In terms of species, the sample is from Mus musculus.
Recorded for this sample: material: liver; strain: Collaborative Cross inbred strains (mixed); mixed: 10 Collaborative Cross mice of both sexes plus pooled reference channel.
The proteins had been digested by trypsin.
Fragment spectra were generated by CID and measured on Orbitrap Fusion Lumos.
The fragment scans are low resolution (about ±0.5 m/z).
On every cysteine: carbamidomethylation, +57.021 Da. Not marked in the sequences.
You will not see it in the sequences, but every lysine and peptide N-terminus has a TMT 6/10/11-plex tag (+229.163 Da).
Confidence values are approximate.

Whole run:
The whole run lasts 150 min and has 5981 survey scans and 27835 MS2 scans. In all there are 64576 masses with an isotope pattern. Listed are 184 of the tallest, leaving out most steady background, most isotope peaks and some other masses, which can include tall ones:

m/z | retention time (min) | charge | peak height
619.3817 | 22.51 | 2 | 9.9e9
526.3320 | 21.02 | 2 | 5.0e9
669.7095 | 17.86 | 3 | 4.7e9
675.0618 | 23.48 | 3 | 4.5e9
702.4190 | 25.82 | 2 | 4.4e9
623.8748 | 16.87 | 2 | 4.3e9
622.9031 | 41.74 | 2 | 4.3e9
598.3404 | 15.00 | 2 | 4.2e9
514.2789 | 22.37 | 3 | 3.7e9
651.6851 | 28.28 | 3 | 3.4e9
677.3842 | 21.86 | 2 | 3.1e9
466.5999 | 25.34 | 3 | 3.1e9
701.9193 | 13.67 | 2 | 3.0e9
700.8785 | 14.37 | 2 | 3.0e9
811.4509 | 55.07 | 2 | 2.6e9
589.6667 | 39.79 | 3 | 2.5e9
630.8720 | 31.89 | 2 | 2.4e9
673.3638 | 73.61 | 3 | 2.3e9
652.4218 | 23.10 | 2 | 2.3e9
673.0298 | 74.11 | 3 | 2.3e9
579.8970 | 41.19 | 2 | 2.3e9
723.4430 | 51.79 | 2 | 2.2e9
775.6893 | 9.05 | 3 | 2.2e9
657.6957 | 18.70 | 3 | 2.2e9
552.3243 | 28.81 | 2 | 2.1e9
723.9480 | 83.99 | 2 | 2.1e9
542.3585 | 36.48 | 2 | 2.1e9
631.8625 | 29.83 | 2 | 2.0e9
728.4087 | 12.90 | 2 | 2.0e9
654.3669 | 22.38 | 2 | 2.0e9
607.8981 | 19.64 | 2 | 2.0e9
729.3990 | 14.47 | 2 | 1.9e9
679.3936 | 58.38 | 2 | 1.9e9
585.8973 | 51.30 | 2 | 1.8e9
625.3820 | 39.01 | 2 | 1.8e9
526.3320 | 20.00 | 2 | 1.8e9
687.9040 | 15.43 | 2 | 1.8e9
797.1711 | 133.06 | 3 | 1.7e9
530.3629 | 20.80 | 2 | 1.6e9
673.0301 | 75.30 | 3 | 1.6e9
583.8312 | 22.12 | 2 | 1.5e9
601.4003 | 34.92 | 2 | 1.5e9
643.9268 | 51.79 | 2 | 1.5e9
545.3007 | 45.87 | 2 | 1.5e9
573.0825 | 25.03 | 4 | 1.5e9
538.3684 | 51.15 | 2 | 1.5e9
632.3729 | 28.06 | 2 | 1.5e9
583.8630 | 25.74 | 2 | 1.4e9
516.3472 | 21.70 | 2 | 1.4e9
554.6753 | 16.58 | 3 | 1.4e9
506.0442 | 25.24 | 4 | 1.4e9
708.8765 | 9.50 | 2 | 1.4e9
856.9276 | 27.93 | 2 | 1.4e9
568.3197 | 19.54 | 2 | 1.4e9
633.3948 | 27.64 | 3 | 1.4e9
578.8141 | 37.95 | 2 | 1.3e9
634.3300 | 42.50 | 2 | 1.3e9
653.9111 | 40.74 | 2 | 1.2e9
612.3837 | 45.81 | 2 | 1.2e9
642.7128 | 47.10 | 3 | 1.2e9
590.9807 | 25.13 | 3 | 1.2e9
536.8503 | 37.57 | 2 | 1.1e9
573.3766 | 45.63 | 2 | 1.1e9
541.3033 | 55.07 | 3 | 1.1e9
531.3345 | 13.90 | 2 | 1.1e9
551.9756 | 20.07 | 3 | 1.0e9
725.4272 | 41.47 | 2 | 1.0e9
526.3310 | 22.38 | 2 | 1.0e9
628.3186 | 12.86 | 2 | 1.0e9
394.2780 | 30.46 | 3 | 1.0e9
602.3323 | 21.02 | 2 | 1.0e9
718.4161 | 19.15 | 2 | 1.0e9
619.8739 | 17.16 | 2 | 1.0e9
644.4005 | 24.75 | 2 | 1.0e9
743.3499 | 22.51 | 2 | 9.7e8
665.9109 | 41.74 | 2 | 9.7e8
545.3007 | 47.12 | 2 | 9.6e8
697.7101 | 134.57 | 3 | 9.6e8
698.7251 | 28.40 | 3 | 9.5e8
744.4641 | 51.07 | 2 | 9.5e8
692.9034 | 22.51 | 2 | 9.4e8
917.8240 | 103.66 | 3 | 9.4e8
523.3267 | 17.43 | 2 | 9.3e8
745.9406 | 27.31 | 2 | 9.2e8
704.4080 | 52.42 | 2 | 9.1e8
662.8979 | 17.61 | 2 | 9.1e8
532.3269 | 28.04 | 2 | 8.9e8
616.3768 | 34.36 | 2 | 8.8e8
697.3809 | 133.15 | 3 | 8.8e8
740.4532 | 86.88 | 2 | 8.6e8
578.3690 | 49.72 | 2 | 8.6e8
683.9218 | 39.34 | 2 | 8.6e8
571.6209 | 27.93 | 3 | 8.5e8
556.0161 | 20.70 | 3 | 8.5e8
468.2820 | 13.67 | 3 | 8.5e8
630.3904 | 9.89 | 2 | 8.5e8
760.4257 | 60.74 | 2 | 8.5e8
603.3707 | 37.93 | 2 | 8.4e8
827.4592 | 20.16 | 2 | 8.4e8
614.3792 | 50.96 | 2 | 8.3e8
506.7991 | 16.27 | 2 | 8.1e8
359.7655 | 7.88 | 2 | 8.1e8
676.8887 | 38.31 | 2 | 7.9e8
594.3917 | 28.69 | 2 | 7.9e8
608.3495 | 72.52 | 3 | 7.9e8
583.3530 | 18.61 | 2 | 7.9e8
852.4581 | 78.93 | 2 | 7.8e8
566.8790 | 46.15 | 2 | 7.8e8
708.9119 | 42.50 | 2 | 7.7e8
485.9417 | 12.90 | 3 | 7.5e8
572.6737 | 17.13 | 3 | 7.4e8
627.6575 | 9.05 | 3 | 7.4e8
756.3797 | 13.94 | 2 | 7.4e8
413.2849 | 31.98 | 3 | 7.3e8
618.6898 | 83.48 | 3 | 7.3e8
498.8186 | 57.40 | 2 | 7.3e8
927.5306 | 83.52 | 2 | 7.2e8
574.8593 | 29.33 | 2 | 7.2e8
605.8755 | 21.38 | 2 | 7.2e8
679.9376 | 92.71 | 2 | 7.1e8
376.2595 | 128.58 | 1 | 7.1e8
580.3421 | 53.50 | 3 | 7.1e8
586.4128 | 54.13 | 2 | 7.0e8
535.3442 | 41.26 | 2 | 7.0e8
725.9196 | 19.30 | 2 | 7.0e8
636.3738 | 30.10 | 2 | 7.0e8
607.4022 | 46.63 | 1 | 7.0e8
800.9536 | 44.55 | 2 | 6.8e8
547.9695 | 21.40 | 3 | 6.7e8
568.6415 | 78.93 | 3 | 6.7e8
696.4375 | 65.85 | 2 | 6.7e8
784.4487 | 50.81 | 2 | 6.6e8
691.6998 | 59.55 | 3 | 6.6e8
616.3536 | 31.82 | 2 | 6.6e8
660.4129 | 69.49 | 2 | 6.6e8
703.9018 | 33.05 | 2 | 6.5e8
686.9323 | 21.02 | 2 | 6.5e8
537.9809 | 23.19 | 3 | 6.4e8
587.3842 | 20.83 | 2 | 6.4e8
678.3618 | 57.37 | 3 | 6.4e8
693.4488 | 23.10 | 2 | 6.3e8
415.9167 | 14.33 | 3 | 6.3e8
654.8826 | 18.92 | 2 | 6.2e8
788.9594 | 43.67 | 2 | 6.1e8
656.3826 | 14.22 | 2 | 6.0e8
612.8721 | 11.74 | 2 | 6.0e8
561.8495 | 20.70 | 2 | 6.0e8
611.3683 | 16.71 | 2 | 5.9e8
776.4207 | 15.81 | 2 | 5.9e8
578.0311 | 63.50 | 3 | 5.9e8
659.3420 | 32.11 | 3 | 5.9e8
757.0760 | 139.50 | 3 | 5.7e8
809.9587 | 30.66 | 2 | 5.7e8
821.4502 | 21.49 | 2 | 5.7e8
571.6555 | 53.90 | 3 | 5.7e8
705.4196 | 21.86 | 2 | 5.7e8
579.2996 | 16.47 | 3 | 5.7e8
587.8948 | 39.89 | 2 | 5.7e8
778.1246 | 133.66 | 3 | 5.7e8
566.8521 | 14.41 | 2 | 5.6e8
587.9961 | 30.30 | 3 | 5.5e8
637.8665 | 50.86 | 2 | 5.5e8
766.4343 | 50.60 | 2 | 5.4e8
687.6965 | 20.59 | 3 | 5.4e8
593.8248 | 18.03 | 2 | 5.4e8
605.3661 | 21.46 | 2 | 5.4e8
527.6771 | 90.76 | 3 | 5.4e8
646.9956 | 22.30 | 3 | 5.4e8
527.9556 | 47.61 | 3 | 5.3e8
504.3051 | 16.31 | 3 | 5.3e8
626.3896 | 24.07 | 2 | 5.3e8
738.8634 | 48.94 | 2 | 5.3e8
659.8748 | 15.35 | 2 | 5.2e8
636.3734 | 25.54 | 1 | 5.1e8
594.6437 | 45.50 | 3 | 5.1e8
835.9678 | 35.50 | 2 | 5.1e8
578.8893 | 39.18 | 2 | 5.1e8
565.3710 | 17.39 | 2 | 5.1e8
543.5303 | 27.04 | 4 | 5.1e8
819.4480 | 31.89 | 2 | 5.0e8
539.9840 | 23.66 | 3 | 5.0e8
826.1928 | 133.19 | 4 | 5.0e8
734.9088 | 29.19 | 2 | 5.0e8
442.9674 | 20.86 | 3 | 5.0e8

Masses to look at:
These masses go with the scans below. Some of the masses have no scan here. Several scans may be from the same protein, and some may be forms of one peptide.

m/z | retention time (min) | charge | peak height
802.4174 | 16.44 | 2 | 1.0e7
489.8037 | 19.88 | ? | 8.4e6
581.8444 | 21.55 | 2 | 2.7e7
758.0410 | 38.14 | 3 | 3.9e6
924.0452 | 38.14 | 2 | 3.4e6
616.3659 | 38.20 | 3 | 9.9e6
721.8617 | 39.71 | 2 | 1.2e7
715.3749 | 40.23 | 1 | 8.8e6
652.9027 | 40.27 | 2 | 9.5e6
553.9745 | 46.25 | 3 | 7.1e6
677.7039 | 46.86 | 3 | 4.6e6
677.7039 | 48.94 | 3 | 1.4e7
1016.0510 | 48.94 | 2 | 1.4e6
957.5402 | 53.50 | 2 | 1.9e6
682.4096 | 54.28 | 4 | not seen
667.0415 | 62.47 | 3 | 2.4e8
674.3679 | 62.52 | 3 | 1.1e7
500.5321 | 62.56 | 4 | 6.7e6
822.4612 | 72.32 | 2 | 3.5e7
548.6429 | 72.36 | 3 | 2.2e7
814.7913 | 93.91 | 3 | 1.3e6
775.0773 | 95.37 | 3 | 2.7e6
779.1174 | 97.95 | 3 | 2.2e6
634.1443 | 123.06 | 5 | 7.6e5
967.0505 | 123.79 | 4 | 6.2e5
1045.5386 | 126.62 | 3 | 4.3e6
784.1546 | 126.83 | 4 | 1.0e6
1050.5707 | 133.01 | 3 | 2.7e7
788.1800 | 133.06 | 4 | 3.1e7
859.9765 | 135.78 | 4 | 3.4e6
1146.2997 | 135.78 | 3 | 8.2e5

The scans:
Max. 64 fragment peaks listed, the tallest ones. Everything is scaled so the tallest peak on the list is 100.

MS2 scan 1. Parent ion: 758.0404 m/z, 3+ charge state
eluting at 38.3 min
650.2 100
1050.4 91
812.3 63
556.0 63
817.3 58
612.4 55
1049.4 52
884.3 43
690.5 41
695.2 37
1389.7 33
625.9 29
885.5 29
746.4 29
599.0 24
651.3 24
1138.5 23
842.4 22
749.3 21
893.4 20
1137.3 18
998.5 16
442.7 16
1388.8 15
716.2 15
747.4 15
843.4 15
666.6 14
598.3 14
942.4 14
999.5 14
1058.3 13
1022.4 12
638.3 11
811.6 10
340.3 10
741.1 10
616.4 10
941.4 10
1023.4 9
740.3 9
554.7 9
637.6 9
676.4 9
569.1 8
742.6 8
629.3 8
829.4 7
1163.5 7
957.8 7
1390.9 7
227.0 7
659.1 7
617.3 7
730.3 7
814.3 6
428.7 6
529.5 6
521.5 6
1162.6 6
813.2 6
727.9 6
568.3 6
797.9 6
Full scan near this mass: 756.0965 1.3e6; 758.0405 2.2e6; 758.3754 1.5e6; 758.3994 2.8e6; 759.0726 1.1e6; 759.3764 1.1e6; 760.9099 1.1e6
Top candidate: CMEPHPEIPSTFNSLQR (0.99)
Fragment ions: y10 at 1162.6, y12 at 1388.8, y12 2+ at 695.2, y14 2+ at 812.3, y16 2+ at 942.4, b3 at 650.2, b5 at 884.3, b5 2+ at 442.7, b7 2+ at 556.0, b8 2+ at 612.4, b4-NH3 at 730.3, y9 or b16 2+ at 1049.4, b3 isotope at 651.3

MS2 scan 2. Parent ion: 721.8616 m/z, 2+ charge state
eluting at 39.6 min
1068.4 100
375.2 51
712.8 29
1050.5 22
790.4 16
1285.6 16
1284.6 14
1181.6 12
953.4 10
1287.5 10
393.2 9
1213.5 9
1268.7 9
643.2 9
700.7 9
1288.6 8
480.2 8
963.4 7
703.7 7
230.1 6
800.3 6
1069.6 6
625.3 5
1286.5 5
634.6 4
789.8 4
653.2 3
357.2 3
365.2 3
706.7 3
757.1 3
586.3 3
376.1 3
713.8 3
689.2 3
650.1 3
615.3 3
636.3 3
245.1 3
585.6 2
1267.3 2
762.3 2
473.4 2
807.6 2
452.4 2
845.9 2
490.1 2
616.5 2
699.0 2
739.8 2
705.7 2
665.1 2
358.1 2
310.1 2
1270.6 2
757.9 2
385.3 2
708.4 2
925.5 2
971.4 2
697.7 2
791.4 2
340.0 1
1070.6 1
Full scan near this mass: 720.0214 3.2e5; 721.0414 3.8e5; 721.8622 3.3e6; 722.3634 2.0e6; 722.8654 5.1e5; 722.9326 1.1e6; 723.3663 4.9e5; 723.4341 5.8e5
Top candidate: YSYFYDLSR (0.99)
Fragment ions: y3 at 375.2, y5 at 653.2, y6 at 800.3, y7 at 963.4, y8 at 1050.5, b1 at 393.2, b2 at 480.2, b3 at 643.2, b4 at 790.4, b5 at 953.4, b6 at 1068.4, b7 at 1181.6, b8 at 1268.7, y2-NH3 at 245.1, y3-H2O at 357.2, y5-NH3 at 636.3, b3-H2O at 625.3, a1 at 365.2, a3 at 615.3, a4 at 762.3, precursor-H2O 2+ at 712.8, y3 isotope at 376.1, b4 isotope at 791.4

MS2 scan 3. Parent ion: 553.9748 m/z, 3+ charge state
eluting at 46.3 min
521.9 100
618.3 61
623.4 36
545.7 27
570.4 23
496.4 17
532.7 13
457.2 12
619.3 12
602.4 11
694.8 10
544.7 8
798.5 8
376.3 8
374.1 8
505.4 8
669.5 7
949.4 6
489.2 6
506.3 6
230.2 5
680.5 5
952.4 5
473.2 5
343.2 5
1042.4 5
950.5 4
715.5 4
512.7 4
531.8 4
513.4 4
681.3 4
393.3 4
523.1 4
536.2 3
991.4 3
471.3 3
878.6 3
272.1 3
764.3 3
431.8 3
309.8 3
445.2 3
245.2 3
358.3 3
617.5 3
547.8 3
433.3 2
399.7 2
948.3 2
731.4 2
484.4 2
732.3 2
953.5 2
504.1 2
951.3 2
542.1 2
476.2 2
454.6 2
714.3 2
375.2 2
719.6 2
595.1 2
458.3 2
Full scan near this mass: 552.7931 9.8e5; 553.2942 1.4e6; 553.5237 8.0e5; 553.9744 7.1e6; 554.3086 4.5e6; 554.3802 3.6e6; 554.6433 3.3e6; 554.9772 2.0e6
Top candidate: QFIPM(ox)EVINAPR (0.98)
Fragment ions: y2 at 272.1, y3 at 343.2, y4 at 457.2, y5 at 570.4, y6 at 669.5, y7 at 798.5, y7 2+ at 399.7, y8 2+ at 473.2, y9 at 1042.4, y9 2+ at 521.9, b1 at 358.3, b2 at 505.4, b3 at 618.3, b4 at 715.5, b6 2+ at 496.4, b7 2+ at 545.7, b8 2+ at 602.4, b10 2+ at 694.8, y4 isotope at 458.3, b3 isotope at 619.3

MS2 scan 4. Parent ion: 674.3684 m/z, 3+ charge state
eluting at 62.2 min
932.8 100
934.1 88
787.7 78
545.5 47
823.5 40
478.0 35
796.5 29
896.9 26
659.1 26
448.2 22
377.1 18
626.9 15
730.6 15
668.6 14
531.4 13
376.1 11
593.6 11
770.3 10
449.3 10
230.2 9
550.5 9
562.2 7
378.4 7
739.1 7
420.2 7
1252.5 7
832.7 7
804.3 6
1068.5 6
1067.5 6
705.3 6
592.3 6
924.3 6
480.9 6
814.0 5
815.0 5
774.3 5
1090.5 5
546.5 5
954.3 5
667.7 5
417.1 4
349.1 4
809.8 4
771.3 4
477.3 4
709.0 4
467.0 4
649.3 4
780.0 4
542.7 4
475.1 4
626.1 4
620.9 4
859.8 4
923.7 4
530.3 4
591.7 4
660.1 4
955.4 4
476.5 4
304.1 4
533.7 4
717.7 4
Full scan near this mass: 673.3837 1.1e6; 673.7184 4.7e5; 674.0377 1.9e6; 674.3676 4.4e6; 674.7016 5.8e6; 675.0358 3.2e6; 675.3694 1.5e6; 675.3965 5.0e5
Top candidate: FAPPQPAEPWSSVK and a sodium ion in place of a proton (+21.982 Da), position not fixed by the fragments (0.90)
Fragment ions: y1 at 376.1, y2 at 475.1, y3 at 562.2, y4 at 649.3, y6 at 932.8, y12 2+ at 787.7, b1 at 377.1, b2 at 448.2, b5 at 770.3, b8 2+ at 545.5, b9 2+ at 593.6, b13 2+ at 823.5, a1 at 349.1, a2 at 420.2, b11 2+ or y11-NH3 2+ at 730.6, precursor-H2O 3+ at 668.6, b5 isotope at 771.3

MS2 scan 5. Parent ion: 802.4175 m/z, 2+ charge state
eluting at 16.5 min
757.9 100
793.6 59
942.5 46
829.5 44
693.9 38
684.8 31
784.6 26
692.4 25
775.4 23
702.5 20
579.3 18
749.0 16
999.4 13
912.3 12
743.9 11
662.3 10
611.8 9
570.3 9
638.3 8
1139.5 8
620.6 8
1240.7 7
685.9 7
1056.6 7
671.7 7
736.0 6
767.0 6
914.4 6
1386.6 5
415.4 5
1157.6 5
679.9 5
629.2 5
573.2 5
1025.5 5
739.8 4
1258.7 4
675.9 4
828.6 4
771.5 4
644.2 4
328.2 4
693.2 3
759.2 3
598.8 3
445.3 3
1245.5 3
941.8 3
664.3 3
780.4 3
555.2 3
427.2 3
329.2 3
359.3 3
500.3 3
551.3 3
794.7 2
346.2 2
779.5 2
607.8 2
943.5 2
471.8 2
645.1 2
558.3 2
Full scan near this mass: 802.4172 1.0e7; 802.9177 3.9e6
Top candidate: EGYLHIGGTTQQA (0.99)
Fragment ions: y3 at 346.2, y7 at 662.3, y8 at 775.4, y9 at 912.3, y10 at 1025.5, y12 at 1245.5, b1 at 359.3, b3 at 579.3, b4 at 692.4, b5 at 829.5, b6 at 942.5, b7 at 999.4, b8 at 1056.6, b9 at 1157.6, b10 at 1258.7, b11 at 1386.6, b11 2+ at 693.9, b12 2+ at 757.9, y3-H2O at 328.2, y7-H2O at 644.2, b9-H2O at 1139.5, b9-H2O 2+ at 570.3, b10-H2O at 1240.7, b12-H2O 2+ at 749.0, a3 at 551.3, a4 at 664.3, precursor-H2O 2+ at 793.6, b4 isotope at 693.2, b6 isotope at 943.5

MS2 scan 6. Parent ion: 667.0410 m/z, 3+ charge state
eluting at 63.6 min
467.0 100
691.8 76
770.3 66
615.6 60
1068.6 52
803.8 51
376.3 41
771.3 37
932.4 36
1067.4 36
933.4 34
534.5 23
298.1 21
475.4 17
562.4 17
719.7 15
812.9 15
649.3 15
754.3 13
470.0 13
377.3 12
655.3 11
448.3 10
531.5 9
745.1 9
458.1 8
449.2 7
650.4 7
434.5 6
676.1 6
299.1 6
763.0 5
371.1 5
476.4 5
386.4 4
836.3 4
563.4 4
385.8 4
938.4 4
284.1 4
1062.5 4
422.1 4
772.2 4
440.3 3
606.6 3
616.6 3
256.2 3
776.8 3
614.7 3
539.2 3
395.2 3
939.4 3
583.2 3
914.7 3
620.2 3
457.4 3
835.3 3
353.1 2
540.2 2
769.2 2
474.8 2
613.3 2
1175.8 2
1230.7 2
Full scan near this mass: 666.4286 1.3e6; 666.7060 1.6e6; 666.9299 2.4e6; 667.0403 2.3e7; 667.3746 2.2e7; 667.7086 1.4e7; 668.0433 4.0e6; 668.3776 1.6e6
Against scan 4, the neutral mass is about 21.98 Da lighter. Shared peaks include scan 4's b2, b5, y1, y2, y3, y4 and y6. Moved by the same mass, divided by the ion's charge: that scan's b8 2+ to 534.5, b13 2+ to 812.9.
Top candidate: FAPPQPAEPWSSVK (0.99)
Fragment ions: y1 at 376.3, y2 at 475.4, y3 at 562.4, y4 at 649.3, y5 at 835.3, y6 at 932.4, y6 2+ at 467.0, y7 2+ at 531.5, y9 2+ at 615.6, b2 at 448.3, b5 at 770.3, b7 at 938.4, b7 2+ at 470.0, b8 at 1067.4, b8 2+ at 534.5, b11 2+ at 719.7, b12 2+ at 763.0, b13 2+ at 812.9, y2-H2O at 457.4, b12-H2O 2+ or b12-NH3 2+ at 754.3, y2 isotope at 476.4, y3 isotope at 563.4, y4 isotope at 650.4, b5 isotope at 771.3, b7 isotope at 939.4

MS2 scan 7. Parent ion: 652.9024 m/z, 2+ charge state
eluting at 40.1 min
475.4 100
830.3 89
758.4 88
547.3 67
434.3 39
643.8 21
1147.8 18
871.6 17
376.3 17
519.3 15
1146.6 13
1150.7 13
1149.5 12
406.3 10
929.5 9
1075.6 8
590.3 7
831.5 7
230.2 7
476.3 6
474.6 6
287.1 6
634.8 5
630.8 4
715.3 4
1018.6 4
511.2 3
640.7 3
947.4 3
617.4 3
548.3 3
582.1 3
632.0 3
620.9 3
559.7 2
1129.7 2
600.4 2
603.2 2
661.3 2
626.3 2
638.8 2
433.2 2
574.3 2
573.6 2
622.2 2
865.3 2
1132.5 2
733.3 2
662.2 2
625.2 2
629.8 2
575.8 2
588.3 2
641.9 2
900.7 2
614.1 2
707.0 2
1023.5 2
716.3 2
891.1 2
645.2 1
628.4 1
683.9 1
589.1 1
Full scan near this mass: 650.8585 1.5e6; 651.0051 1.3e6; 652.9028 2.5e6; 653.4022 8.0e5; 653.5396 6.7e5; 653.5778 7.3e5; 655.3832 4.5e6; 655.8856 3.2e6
Top candidate: GFLPADVK (0.99)
Fragment ions: y1 at 376.3, y2 at 475.4, y3 at 590.3, y4 at 661.3, y5 at 758.4, y6 at 871.6, y7 at 1018.6, b1 at 287.1, b2 at 434.3, b3 at 547.3, b5 at 715.3, b6 at 830.3, b7 at 929.5, b4-H2O at 626.3, a2 at 406.3, a3 at 519.3, precursor-H2O 2+ at 643.8, y2 isotope at 476.3, b3 isotope at 548.3, b5 isotope at 716.3, b6 isotope at 831.5

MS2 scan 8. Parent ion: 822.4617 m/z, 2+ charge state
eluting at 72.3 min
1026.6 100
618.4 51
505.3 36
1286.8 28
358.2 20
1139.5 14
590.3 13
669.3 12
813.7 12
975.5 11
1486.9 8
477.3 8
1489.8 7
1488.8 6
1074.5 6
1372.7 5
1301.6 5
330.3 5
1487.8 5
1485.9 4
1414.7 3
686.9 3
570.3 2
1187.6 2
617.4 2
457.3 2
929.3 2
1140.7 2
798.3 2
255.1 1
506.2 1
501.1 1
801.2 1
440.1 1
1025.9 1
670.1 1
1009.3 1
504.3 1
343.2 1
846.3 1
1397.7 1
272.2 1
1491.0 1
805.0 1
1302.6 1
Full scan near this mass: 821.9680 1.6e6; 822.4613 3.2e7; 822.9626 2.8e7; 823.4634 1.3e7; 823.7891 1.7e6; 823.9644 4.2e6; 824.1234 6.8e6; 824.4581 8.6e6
Compared with scan 3, the neutral mass is about 15.99 Da lighter. The peaks in common include scan 3's b1, b2, b3, y3, y5 and y6. Shifted by that mass: scan 3's y9 to 1026.6.
Top candidate: QFIPMEVINAPR (0.99)
Fragment ions: y3 at 343.2, y5 at 570.3, y6 at 669.3, y9 at 1026.6, y10 at 1139.5, y11 at 1286.8, b1 at 358.2, b2 at 505.3, b3 at 618.4, b6 at 975.5, b7 at 1074.5, b8 at 1187.6, b9 at 1301.6, b10 at 1372.7, a1 at 330.3, a2 at 477.3, a3 at 590.3, precursor-H2O 2+ at 813.7, b2 isotope at 506.2, y10 isotope at 1140.7, b9 isotope at 1302.6

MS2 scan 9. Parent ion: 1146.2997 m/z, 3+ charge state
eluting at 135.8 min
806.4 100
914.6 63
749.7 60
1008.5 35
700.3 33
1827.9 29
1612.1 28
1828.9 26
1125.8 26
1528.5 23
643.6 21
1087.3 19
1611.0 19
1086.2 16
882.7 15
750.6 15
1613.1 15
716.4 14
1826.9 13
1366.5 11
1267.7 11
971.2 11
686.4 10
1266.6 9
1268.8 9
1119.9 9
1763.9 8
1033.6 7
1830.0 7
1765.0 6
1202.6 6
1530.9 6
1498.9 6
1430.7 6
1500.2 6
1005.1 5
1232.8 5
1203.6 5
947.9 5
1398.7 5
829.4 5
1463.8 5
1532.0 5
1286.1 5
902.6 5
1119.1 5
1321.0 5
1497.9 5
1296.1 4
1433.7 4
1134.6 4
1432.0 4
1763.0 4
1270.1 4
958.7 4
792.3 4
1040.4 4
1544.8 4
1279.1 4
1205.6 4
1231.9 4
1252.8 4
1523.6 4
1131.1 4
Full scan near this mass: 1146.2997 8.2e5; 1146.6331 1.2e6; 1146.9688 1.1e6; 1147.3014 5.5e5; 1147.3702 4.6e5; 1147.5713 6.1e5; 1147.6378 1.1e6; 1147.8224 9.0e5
Top candidate: KEPVGVCGIVIPWNYPLM(ox)M(ox)LSWK (0.90)
Fragment ions: y8 at 1266.6, y12 at 1826.9, b2 at 716.4, b8 2+ at 643.6, b9 at 1398.7, b9 2+ at 700.3, b10 at 1497.9, b10 2+ at 749.7, b11 at 1611.0, b11 2+ at 806.4, b15 2+ at 1086.2, b16 2+ at 1134.6, b8-H2O at 1267.7, b16-H2O 2+ at 1125.8, b8-H2O isotope at 1268.8

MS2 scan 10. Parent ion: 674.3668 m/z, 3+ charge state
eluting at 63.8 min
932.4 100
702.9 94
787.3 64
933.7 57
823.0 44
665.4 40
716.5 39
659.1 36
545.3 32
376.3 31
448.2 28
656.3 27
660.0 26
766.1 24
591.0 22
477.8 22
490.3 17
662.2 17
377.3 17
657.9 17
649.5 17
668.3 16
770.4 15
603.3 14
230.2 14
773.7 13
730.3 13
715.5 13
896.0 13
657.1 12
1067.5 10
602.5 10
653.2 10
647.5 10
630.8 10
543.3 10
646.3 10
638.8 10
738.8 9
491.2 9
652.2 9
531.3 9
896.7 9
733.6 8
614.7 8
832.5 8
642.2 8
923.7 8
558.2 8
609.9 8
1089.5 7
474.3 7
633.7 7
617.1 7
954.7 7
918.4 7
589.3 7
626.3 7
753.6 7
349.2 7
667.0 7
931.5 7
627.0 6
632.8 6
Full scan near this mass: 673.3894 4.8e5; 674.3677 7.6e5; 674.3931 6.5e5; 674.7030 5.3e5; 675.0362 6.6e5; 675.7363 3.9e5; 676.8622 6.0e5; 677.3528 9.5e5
The same precursor as scan 4, but 2 min later. The peaks in common include scan 4's b2, b5, y1, y4, y6 and y12 2+.
Top candidate: FAPPQPAEPWSSVK and a sodium ion in place of a proton (+21.982 Da), position not fixed by the fragments (0.90)
Fragment ions: y1 at 376.3, y4 at 649.5, y6 at 932.4, y9 2+ at 626.3, y11 2+ at 738.8, y12 2+ at 787.3, y13 2+ at 823.0, b2 at 448.2, b4 at 642.2, b5 at 770.4, b8 at 1089.5, a1 at 349.2, b3 or b8 2+ at 545.3

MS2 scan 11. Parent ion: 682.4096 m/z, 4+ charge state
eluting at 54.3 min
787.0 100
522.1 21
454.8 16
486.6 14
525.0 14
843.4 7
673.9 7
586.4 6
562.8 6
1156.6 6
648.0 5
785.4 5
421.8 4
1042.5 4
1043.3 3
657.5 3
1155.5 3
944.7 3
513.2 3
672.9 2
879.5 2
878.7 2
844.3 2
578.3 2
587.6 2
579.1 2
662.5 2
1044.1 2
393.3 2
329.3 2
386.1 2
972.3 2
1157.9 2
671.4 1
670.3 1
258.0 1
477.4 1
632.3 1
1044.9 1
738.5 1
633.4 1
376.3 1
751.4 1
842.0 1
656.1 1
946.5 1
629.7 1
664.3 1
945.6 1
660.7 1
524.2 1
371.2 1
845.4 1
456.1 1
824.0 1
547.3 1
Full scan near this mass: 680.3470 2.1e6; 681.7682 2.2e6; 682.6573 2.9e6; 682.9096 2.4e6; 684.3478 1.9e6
Top candidate: SGLVAQGEALPIPGAHRPGLVTK (0.99)
Fragment ions: y11 3+ at 454.8, y13 3+ at 525.0, y15 2+ at 878.7, y17 3+ at 648.0, b4 at 586.4, b5 at 657.5, b6 at 785.4, b9 at 1042.5, b9 2+ at 522.1, b10 at 1155.5, b10 2+ at 578.3, b4 isotope at 587.6

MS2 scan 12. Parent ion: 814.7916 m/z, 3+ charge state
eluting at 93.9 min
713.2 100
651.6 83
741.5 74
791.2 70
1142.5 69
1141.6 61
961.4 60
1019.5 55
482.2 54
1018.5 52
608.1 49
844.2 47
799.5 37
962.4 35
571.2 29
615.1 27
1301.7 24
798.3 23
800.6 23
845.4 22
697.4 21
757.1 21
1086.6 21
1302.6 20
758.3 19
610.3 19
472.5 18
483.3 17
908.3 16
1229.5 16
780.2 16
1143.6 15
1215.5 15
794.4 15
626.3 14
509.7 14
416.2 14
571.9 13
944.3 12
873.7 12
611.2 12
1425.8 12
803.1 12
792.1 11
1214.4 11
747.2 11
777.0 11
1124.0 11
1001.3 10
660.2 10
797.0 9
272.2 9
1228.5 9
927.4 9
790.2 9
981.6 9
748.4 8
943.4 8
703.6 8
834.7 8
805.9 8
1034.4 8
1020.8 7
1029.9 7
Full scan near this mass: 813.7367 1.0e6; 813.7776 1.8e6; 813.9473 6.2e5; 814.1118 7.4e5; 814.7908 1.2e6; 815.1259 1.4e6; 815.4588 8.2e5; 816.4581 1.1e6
Top candidate: SVPIATYGPVSPTVSFQPLPR (0.99)
Fragment ions: y2 at 272.2, y4 at 482.2, y5 at 610.3, y7 at 844.2, y8 at 943.4, y10 at 1141.6, y10 2+ at 571.2, y11 at 1228.5, y11 2+ at 615.1, y13 2+ at 713.2, y14 2+ at 741.5, y16 2+ at 873.7, b2 at 416.2, b4 at 626.3, b5 at 697.4, b6 at 798.3, b7 at 961.4, b8 at 1018.5, b10 2+ at 608.1, b11 at 1301.7, b11 2+ at 651.6, b18 2+ at 1029.9, y4 isotope at 483.3, y7 isotope at 845.4, b7 isotope at 962.4, b11 isotope at 1302.6

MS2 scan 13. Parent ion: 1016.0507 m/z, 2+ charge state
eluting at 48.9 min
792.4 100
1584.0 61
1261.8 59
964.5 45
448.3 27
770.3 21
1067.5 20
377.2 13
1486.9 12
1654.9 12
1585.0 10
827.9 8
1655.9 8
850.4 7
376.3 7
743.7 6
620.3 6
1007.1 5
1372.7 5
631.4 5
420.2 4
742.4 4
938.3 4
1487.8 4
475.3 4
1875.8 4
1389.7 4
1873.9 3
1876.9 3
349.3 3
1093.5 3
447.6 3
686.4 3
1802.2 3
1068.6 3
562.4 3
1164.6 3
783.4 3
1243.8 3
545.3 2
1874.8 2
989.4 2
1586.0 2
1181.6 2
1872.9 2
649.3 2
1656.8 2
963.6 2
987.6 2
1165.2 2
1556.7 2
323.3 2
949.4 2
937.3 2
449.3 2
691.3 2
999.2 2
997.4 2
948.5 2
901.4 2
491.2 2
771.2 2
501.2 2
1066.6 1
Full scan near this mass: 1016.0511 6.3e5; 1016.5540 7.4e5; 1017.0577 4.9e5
Relative to scan 6, the neutral mass is about 31.99 Da heavier. Recurring here: that scan's b2, b5, b8, y1, y2, y3 and y4. Moved by the same mass: scan 6's y6 to 964.5.
Top candidate: FAPPQPAEPW(diox)SSVK (0.90)
Fragment ions: y1 at 376.3, y2 at 475.3, y3 at 562.4, y4 at 649.3, y6 at 964.5, y7 at 1093.5, y9 at 1261.8, y10 at 1389.7, y11 at 1486.9, y12 at 1584.0, y12 2+ at 792.4, y13 at 1654.9, y13 2+ at 827.9, b1 at 377.2, b2 at 448.3, b5 at 770.3, b8 at 1067.5, b12 at 1556.7, y9-H2O at 1243.8, y10-NH3 at 1372.7, y10-H2O 2+ at 686.4, y12-H2O 2+ at 783.4, a1 at 349.3, a2 at 420.2, a5 at 742.4, precursor-H2O 2+ at 1007.1, b2 isotope at 449.3, b5 isotope at 771.2, b8 isotope at 1068.6, y11 isotope at 1487.8, y12 isotope at 1585.0

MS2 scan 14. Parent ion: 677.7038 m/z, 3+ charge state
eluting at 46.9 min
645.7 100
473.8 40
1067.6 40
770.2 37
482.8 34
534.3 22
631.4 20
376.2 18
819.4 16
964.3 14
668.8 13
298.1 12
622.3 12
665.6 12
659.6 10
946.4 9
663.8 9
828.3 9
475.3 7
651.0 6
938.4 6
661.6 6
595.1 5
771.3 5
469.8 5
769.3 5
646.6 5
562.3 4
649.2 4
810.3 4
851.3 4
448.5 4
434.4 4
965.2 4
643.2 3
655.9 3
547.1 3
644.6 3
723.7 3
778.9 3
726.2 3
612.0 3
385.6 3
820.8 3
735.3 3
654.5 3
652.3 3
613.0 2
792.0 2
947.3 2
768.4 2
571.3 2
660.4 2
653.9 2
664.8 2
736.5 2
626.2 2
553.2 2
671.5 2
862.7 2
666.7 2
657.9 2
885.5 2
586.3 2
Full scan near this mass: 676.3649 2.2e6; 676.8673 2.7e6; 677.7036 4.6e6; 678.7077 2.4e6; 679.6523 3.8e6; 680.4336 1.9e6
Same neutral mass as scan 13, in a different charge state, but 2 min earlier. Recurring here: that scan's b8, y1, y2, y3 and y6.
Top candidate: FAPPQPAEPW(diox)SSVK (0.85)
Fragment ions: y1 at 376.2, y2 at 475.3, y3 at 562.3, y6 at 964.3, y6 2+ at 482.8, b7 at 938.4, b7 2+ at 469.8, b8 at 1067.6, b8 2+ at 534.3, b12 2+ at 778.9, y6-H2O at 946.4, y9-H2O 2+ at 622.3, y9 2+ or y4-H2O at 631.4, b5 or b12-H2O 2+ at 770.2, b13 2+ or y13 2+ at 828.3, y6-H2O isotope at 947.3, y6 isotope at 965.2

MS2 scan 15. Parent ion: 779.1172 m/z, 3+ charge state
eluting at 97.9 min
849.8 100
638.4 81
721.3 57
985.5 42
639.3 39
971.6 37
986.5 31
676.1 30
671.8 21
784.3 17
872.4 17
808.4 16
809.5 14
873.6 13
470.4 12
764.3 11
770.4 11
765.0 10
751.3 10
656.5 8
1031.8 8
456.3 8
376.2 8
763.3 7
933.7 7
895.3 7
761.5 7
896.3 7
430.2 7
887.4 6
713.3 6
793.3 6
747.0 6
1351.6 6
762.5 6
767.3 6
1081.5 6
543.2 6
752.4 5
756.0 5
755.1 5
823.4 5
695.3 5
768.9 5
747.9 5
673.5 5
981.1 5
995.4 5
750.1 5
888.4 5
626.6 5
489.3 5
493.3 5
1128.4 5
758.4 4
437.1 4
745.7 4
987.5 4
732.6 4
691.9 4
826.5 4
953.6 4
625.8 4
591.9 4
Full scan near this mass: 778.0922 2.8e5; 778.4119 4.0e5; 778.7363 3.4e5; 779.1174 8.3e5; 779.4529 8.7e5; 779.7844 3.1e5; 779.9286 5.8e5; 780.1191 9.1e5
Top candidate: VTGQSAVLPCVVSGLPAPVVR (0.90)
Fragment ions: y4 at 470.4, y6 at 638.4, y7 at 751.3, y7 2+ at 376.2, y8 at 808.4, y13 2+ at 676.1, y14 2+ at 732.6, y19 2+ at 953.6, b2 at 430.2, b7 at 872.4, b8 at 985.5, b11 2+ at 671.8, b12 2+ at 721.3, b13 2+ at 764.3, b15 2+ at 849.8, b14-H2O 2+ or b14-NH3 2+ at 784.3, y6 isotope at 639.3, y7 isotope at 752.4, b8 isotope at 986.5

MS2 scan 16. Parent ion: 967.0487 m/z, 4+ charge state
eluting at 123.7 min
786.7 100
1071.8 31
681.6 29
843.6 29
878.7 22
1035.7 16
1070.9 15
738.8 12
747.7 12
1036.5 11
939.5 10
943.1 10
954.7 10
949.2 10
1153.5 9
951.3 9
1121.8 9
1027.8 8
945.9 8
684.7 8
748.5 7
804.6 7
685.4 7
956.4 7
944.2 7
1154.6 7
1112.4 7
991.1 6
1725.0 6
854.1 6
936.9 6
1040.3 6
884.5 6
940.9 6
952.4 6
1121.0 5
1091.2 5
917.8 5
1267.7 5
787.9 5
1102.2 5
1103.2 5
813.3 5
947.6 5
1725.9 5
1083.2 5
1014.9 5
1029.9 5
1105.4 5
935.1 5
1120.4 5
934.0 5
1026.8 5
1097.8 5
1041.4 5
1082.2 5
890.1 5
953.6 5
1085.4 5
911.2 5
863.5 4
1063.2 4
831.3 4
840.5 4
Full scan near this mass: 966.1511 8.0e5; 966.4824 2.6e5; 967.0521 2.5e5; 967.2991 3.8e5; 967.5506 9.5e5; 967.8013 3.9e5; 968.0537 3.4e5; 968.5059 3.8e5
Compared with scan 11, the neutral mass is about 1138.56 Da heavier. Recurring here: scan 11's y15 2+. Moved by the same mass, divided by the ion's charge: scan 11's b4 to 1725.0 (b14 here), b9 2+ to 1091.2 (b19 2+ here).
Top candidate: LTFFNSTLNTSGLVAQGEALPIPGAHRPGLVTK (0.90)
Fragment ions: y6 at 843.6, y11 2+ at 681.6, y13 2+ at 786.7, y15 2+ at 878.7, y16 2+ at 943.1, y18 2+ at 1035.7, y19 2+ at 1070.9, y20 3+ at 747.7, b6 at 939.5, b8 at 1153.5, b9 at 1267.7, b14 at 1725.0, b17 2+ at 991.1, b19 2+ at 1091.2, b8 isotope at 1154.6, b14 isotope at 1725.9

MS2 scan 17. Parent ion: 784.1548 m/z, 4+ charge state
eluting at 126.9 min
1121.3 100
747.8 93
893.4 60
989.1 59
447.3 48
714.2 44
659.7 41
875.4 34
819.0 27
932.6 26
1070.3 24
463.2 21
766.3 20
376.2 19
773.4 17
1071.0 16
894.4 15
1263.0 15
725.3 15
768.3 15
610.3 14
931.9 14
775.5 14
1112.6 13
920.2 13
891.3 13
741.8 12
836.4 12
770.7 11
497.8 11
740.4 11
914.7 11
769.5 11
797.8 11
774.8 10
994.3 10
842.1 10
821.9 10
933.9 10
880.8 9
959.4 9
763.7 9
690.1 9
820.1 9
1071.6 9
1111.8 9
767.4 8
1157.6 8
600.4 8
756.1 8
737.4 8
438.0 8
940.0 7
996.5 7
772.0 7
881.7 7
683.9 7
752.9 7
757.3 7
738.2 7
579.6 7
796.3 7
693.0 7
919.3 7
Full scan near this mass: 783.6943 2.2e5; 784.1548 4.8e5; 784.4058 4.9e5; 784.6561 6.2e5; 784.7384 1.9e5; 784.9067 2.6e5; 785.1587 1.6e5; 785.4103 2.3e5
Top candidate: IHLEFSEDCLYLNIYTPADFSK (0.99)
Fragment ions: y1 at 376.2, y2 at 463.2, y3 at 610.3, y4 at 725.3, y5 at 796.3, y6 at 893.4, y6 2+ at 447.3, y7 2+ at 497.8, y8 at 1157.6, y10 2+ at 693.0, b10 2+ at 737.4, b11 2+ at 819.0, b12 2+ at 875.4, b13 2+ at 932.6, b14 2+ at 989.1, b15 2+ at 1070.3, b16 2+ at 1121.3, y11-H2O 2+ at 740.4, y12-H2O 2+ at 821.9, y6 isotope at 894.4

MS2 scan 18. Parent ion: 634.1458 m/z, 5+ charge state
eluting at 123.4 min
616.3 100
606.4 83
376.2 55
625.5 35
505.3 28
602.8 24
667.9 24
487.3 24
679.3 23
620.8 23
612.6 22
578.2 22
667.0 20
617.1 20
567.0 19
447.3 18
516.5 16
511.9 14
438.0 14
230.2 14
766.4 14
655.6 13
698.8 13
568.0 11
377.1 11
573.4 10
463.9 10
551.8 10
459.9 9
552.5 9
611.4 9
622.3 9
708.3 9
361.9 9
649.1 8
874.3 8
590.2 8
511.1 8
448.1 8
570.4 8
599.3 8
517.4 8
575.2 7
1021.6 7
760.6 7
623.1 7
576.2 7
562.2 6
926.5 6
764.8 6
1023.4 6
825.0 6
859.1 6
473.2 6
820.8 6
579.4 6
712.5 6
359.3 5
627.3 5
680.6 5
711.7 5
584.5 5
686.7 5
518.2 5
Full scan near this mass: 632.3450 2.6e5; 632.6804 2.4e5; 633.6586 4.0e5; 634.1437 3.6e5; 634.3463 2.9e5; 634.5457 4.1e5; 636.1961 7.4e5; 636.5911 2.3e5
Top candidate: VIDVFAM(ox)PQSGTGVSVEAVDPVFQAK selected as M+1 (0.85)
Fragment ions: y1 at 376.2, y2 at 447.3, y3 at 575.2, y4 2+ at 361.9, y6 2+ at 459.9, y8 2+ at 567.0, y10 2+ at 667.0, b6 at 874.3, b7 at 1021.6, y1-NH3 at 359.3, b15-H2O 2+ at 859.1, y1 isotope at 377.1

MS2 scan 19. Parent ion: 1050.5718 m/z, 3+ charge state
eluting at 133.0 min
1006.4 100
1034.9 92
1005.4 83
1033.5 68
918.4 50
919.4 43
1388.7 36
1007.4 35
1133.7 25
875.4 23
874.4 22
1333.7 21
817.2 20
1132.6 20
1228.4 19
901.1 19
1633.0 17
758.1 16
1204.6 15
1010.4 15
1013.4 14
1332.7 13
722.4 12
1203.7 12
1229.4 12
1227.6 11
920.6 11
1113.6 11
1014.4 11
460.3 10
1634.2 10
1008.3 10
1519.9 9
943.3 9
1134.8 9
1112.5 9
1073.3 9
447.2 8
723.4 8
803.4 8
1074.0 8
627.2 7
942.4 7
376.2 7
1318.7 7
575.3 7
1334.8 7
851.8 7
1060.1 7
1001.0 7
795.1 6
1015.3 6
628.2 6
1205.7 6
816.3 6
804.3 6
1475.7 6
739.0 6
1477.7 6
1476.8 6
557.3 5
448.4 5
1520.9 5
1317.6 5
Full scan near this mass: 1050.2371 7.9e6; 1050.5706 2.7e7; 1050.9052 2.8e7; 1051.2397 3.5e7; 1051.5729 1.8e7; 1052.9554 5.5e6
Top candidate: VIDVFAMPQSGTGVSVEAVDPVFQAK (0.99)
Fragment ions: y1 at 376.2, y2 at 447.2, y3 at 575.3, y4 at 722.4, y6 at 918.4, y6 2+ at 460.3, y7 at 1033.5, y8 at 1132.6, y9 at 1203.7, y10 at 1332.7, y19 2+ at 1073.3, b5 at 803.4, b6 at 874.4, b7 at 1005.4, b10 at 1317.6, b12 at 1475.7, b14 2+ at 816.3, b13-H2O 2+ at 758.1, b12 isotope at 1476.8

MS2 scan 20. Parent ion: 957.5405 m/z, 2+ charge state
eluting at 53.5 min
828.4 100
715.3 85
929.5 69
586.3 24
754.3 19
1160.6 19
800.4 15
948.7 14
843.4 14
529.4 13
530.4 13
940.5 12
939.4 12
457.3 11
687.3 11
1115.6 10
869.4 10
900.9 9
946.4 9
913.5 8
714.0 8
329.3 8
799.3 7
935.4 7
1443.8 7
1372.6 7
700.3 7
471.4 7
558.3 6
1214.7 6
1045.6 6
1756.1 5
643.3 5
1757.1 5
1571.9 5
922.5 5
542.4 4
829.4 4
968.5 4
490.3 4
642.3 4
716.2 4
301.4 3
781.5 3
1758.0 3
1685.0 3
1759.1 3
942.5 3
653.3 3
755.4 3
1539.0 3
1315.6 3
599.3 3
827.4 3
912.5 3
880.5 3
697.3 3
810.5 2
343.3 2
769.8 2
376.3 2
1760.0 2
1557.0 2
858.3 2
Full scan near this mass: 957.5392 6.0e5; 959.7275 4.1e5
Top candidate: LQAGTVFVN(deam)TYNK (0.99)
Fragment ions: y1 at 376.3, y2 at 490.3, y3 at 653.3, y4 at 754.3, y5 at 869.4, y6 at 968.5, y7 at 1115.6, y7 2+ at 558.3, y8 at 1214.7, y9 at 1315.6, y10 at 1372.6, y10 2+ at 687.3, y11 at 1443.8, y12 at 1571.9, b1 at 343.3, b2 at 471.4, b3 at 542.4, b4 at 599.3, b5 at 700.3, b6 at 799.3, b7 at 946.4, b8 at 1045.6, b9 at 1160.6, b6-H2O at 781.5, b7-NH3 at 929.5, precursor-H2O 2+ at 948.7, y4 isotope at 755.4

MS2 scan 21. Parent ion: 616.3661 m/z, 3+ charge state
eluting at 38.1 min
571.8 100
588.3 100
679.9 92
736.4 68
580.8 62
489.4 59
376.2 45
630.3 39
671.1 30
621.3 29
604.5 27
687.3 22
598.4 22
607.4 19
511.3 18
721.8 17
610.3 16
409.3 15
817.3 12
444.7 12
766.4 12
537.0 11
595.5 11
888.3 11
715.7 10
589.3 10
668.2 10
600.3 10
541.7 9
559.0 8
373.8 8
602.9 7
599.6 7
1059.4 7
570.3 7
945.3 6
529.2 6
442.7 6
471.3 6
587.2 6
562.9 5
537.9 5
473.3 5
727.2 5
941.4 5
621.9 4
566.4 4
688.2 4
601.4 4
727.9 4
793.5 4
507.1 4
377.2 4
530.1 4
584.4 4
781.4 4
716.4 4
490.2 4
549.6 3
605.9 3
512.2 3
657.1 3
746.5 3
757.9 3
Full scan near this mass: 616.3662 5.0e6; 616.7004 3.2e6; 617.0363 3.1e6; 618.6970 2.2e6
Top candidate: TAACLAAGNTVVIK (0.99)
Fragment ions: y1 at 376.2, y2 at 489.4, y3 at 588.3, y4 at 687.3, b5 2+ at 373.8, b6 at 817.3, b6 2+ at 409.3, b7 at 888.3, b7 2+ at 444.7, b8 at 945.3, b9 at 1059.4, b10 2+ at 580.8, b11 2+ at 630.3, b12 2+ at 679.9, b13 2+ at 736.4, y3-H2O at 570.3, b10-H2O 2+ at 571.8, b11-H2O 2+ at 621.3, b12-H2O 2+ at 671.1, precursor-H2O 3+ at 610.3, y1 isotope at 377.2, y2 isotope at 490.2, y3 isotope at 589.3, y4 isotope at 688.2

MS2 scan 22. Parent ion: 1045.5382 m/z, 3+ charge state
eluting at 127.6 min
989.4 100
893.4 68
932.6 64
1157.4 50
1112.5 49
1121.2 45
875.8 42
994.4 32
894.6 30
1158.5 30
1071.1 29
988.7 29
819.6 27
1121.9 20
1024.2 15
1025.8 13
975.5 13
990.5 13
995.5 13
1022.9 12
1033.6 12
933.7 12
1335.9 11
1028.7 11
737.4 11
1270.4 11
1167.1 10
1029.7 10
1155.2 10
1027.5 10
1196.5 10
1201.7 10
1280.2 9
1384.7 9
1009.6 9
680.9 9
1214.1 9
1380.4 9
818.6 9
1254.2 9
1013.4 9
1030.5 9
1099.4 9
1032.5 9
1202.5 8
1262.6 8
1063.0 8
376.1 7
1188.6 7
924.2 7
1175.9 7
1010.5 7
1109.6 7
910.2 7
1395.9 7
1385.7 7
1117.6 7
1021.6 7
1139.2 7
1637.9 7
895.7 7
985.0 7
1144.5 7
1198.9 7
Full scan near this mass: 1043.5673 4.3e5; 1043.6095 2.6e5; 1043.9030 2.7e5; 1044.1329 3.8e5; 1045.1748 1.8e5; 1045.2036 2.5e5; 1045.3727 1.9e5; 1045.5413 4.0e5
Top candidate: IHLEFSEDCLYLNIYTPADFSK selected as M+1 (0.98)
Fragment ions: y1 at 376.1, y6 at 893.4, y7 at 994.4, y8 at 1157.4, y9 at 1270.4, y10 at 1384.7, y21 2+ at 1395.9, b9 2+ at 680.9, b10 2+ at 737.4, b11 2+ at 818.6, b12 2+ at 875.8, b13 2+ at 932.6, b14 2+ at 989.4, b16 2+ at 1121.2, b19 2+ at 1262.6, b20 2+ at 1335.9, b16-NH3 2+ or b16-H2O 2+ at 1112.5, b18-NH3 2+ or b18-H2O 2+ at 1196.5, y6 isotope at 894.6, y7 isotope at 995.5, y8 isotope at 1158.5, y10 isotope at 1385.7

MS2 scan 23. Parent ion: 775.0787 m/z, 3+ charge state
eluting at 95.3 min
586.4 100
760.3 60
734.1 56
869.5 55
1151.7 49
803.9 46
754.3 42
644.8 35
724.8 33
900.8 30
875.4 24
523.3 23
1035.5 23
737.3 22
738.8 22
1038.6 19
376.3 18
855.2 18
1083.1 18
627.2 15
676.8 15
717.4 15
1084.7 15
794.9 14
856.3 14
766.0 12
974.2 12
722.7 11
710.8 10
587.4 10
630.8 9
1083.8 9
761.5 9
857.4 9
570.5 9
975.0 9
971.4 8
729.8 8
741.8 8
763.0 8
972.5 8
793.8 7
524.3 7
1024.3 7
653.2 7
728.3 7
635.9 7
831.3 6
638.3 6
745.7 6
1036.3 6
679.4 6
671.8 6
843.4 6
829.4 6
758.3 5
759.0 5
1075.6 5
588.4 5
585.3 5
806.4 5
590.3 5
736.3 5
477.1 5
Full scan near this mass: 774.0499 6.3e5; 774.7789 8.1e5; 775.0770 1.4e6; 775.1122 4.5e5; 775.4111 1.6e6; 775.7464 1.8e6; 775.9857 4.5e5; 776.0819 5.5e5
Top candidate: SCLFPFGLHCTGMPIK (0.99)
Fragment ions: y1 at 376.3, y3 at 586.4, y4 at 717.4, y6 at 875.4, y7 at 1035.5, y10 2+ at 671.8, y11 2+ at 745.7, y12 2+ at 793.8, b2 at 477.1, b3 at 590.3, b4 at 737.3, b7 at 1038.6, b8 at 1151.7, b9 2+ at 644.8, b10 2+ at 724.8, b12 2+ at 803.9, b13 2+ at 869.5, b9-H2O 2+ at 635.9, b12-H2O 2+ at 794.9, a5 at 806.4, y3 isotope at 587.4, y7 isotope at 1036.3

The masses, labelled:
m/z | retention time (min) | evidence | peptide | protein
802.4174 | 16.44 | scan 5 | EGYLHIGGTTQQA | Ces1f
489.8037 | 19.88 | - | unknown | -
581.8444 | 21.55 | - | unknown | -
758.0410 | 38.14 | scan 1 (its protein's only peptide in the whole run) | CMEPHPEIPSTFNSLQR | Adprs (rests on one peptide)
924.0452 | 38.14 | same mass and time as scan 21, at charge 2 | TAACLAAGNTVVIK | Aldh1l1
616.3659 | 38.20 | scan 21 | TAACLAAGNTVVIK | Aldh1l1
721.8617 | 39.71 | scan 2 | YSYFYDLSR | Nbas
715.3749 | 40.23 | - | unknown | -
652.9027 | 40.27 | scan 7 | GFLPADVK | Ces1f
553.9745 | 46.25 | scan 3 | QFIPM(ox)EVINAPR | Aldh1l1
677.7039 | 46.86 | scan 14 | FAPPQPAEPW(diox)SSVK | Ces1f (or a close relative)
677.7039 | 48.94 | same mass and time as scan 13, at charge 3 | FAPPQPAEPW(diox)SSVK | Ces1f (or a close relative)
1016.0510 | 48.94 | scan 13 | FAPPQPAEPW(diox)SSVK | Ces1f (or a close relative)
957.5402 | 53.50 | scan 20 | LQAGTVFVN(deam)TYNK | Aldh1l1
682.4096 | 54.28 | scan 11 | SGLVAQGEALPIPGAHRPGLVTK | Aldh1l1
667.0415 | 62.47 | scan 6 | FAPPQPAEPWSSVK | Ces1f (or a close relative)
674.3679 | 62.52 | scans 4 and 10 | FAPPQPAEPWSSVK and a sodium ion in place of a proton (+21.982 Da), position not fixed by the fragments | Ces1f (or a close relative)
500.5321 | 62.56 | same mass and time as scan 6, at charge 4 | FAPPQPAEPWSSVK | Ces1f (or a close relative)
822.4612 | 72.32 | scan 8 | QFIPMEVINAPR | Aldh1l1
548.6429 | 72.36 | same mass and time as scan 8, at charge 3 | QFIPMEVINAPR | Aldh1l1
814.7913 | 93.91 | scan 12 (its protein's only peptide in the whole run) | SVPIATYGPVSPTVSFQPLPR | Mavs (rests on one peptide)
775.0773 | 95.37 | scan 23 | SCLFPFGLHCTGMPIK | Lars1
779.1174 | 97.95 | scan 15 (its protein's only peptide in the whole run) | VTGQSAVLPCVVSGLPAPVVR | Neo1 (rests on one peptide)
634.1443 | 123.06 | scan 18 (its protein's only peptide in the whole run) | VIDVFAM(ox)PQSGTGVSVEAVDPVFQAK selected as M+1 | Psmd14 (rests on one peptide)
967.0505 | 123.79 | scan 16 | LTFFNSTLNTSGLVAQGEALPIPGAHRPGLVTK | Aldh1l1
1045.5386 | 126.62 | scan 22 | IHLEFSEDCLYLNIYTPADFSK selected as M+1 | Ces1f
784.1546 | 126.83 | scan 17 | IHLEFSEDCLYLNIYTPADFSK | Ces1f
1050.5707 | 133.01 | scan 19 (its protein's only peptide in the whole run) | VIDVFAMPQSGTGVSVEAVDPVFQAK | Psmd14 (rests on one peptide)
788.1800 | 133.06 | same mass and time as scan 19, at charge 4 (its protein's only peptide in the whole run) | VIDVFAMPQSGTGVSVEAVDPVFQAK | Psmd14 (rests on one peptide)
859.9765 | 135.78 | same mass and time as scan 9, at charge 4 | KEPVGVCGIVIPWNYPLM(ox)M(ox)LSWK | Aldh1l1
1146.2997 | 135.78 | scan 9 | KEPVGVCGIVIPWNYPLM(ox)M(ox)LSWK | Aldh1l1

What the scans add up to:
- Scans 3, 8, 9, 11, 16, 20 and 21: 6 peptides of Cytosolic 10-formyltetrahydrofolate dehydrogenase (Aldh1l1, Q8R0Y6). These scans cover residues 88-99, 242-274, 561-597 and 853-865 of its 902 residues.
- Scans 4, 5, 6, 7, 10, 13, 14, 17 and 22: 4 peptides of Carboxylesterase 1F (Ces1f, Q91WU0). These scans cover residues 65-78, 108-129, 363-370 and 522-534 of its 561 residues. 1 of the peptides could also come from a close relative.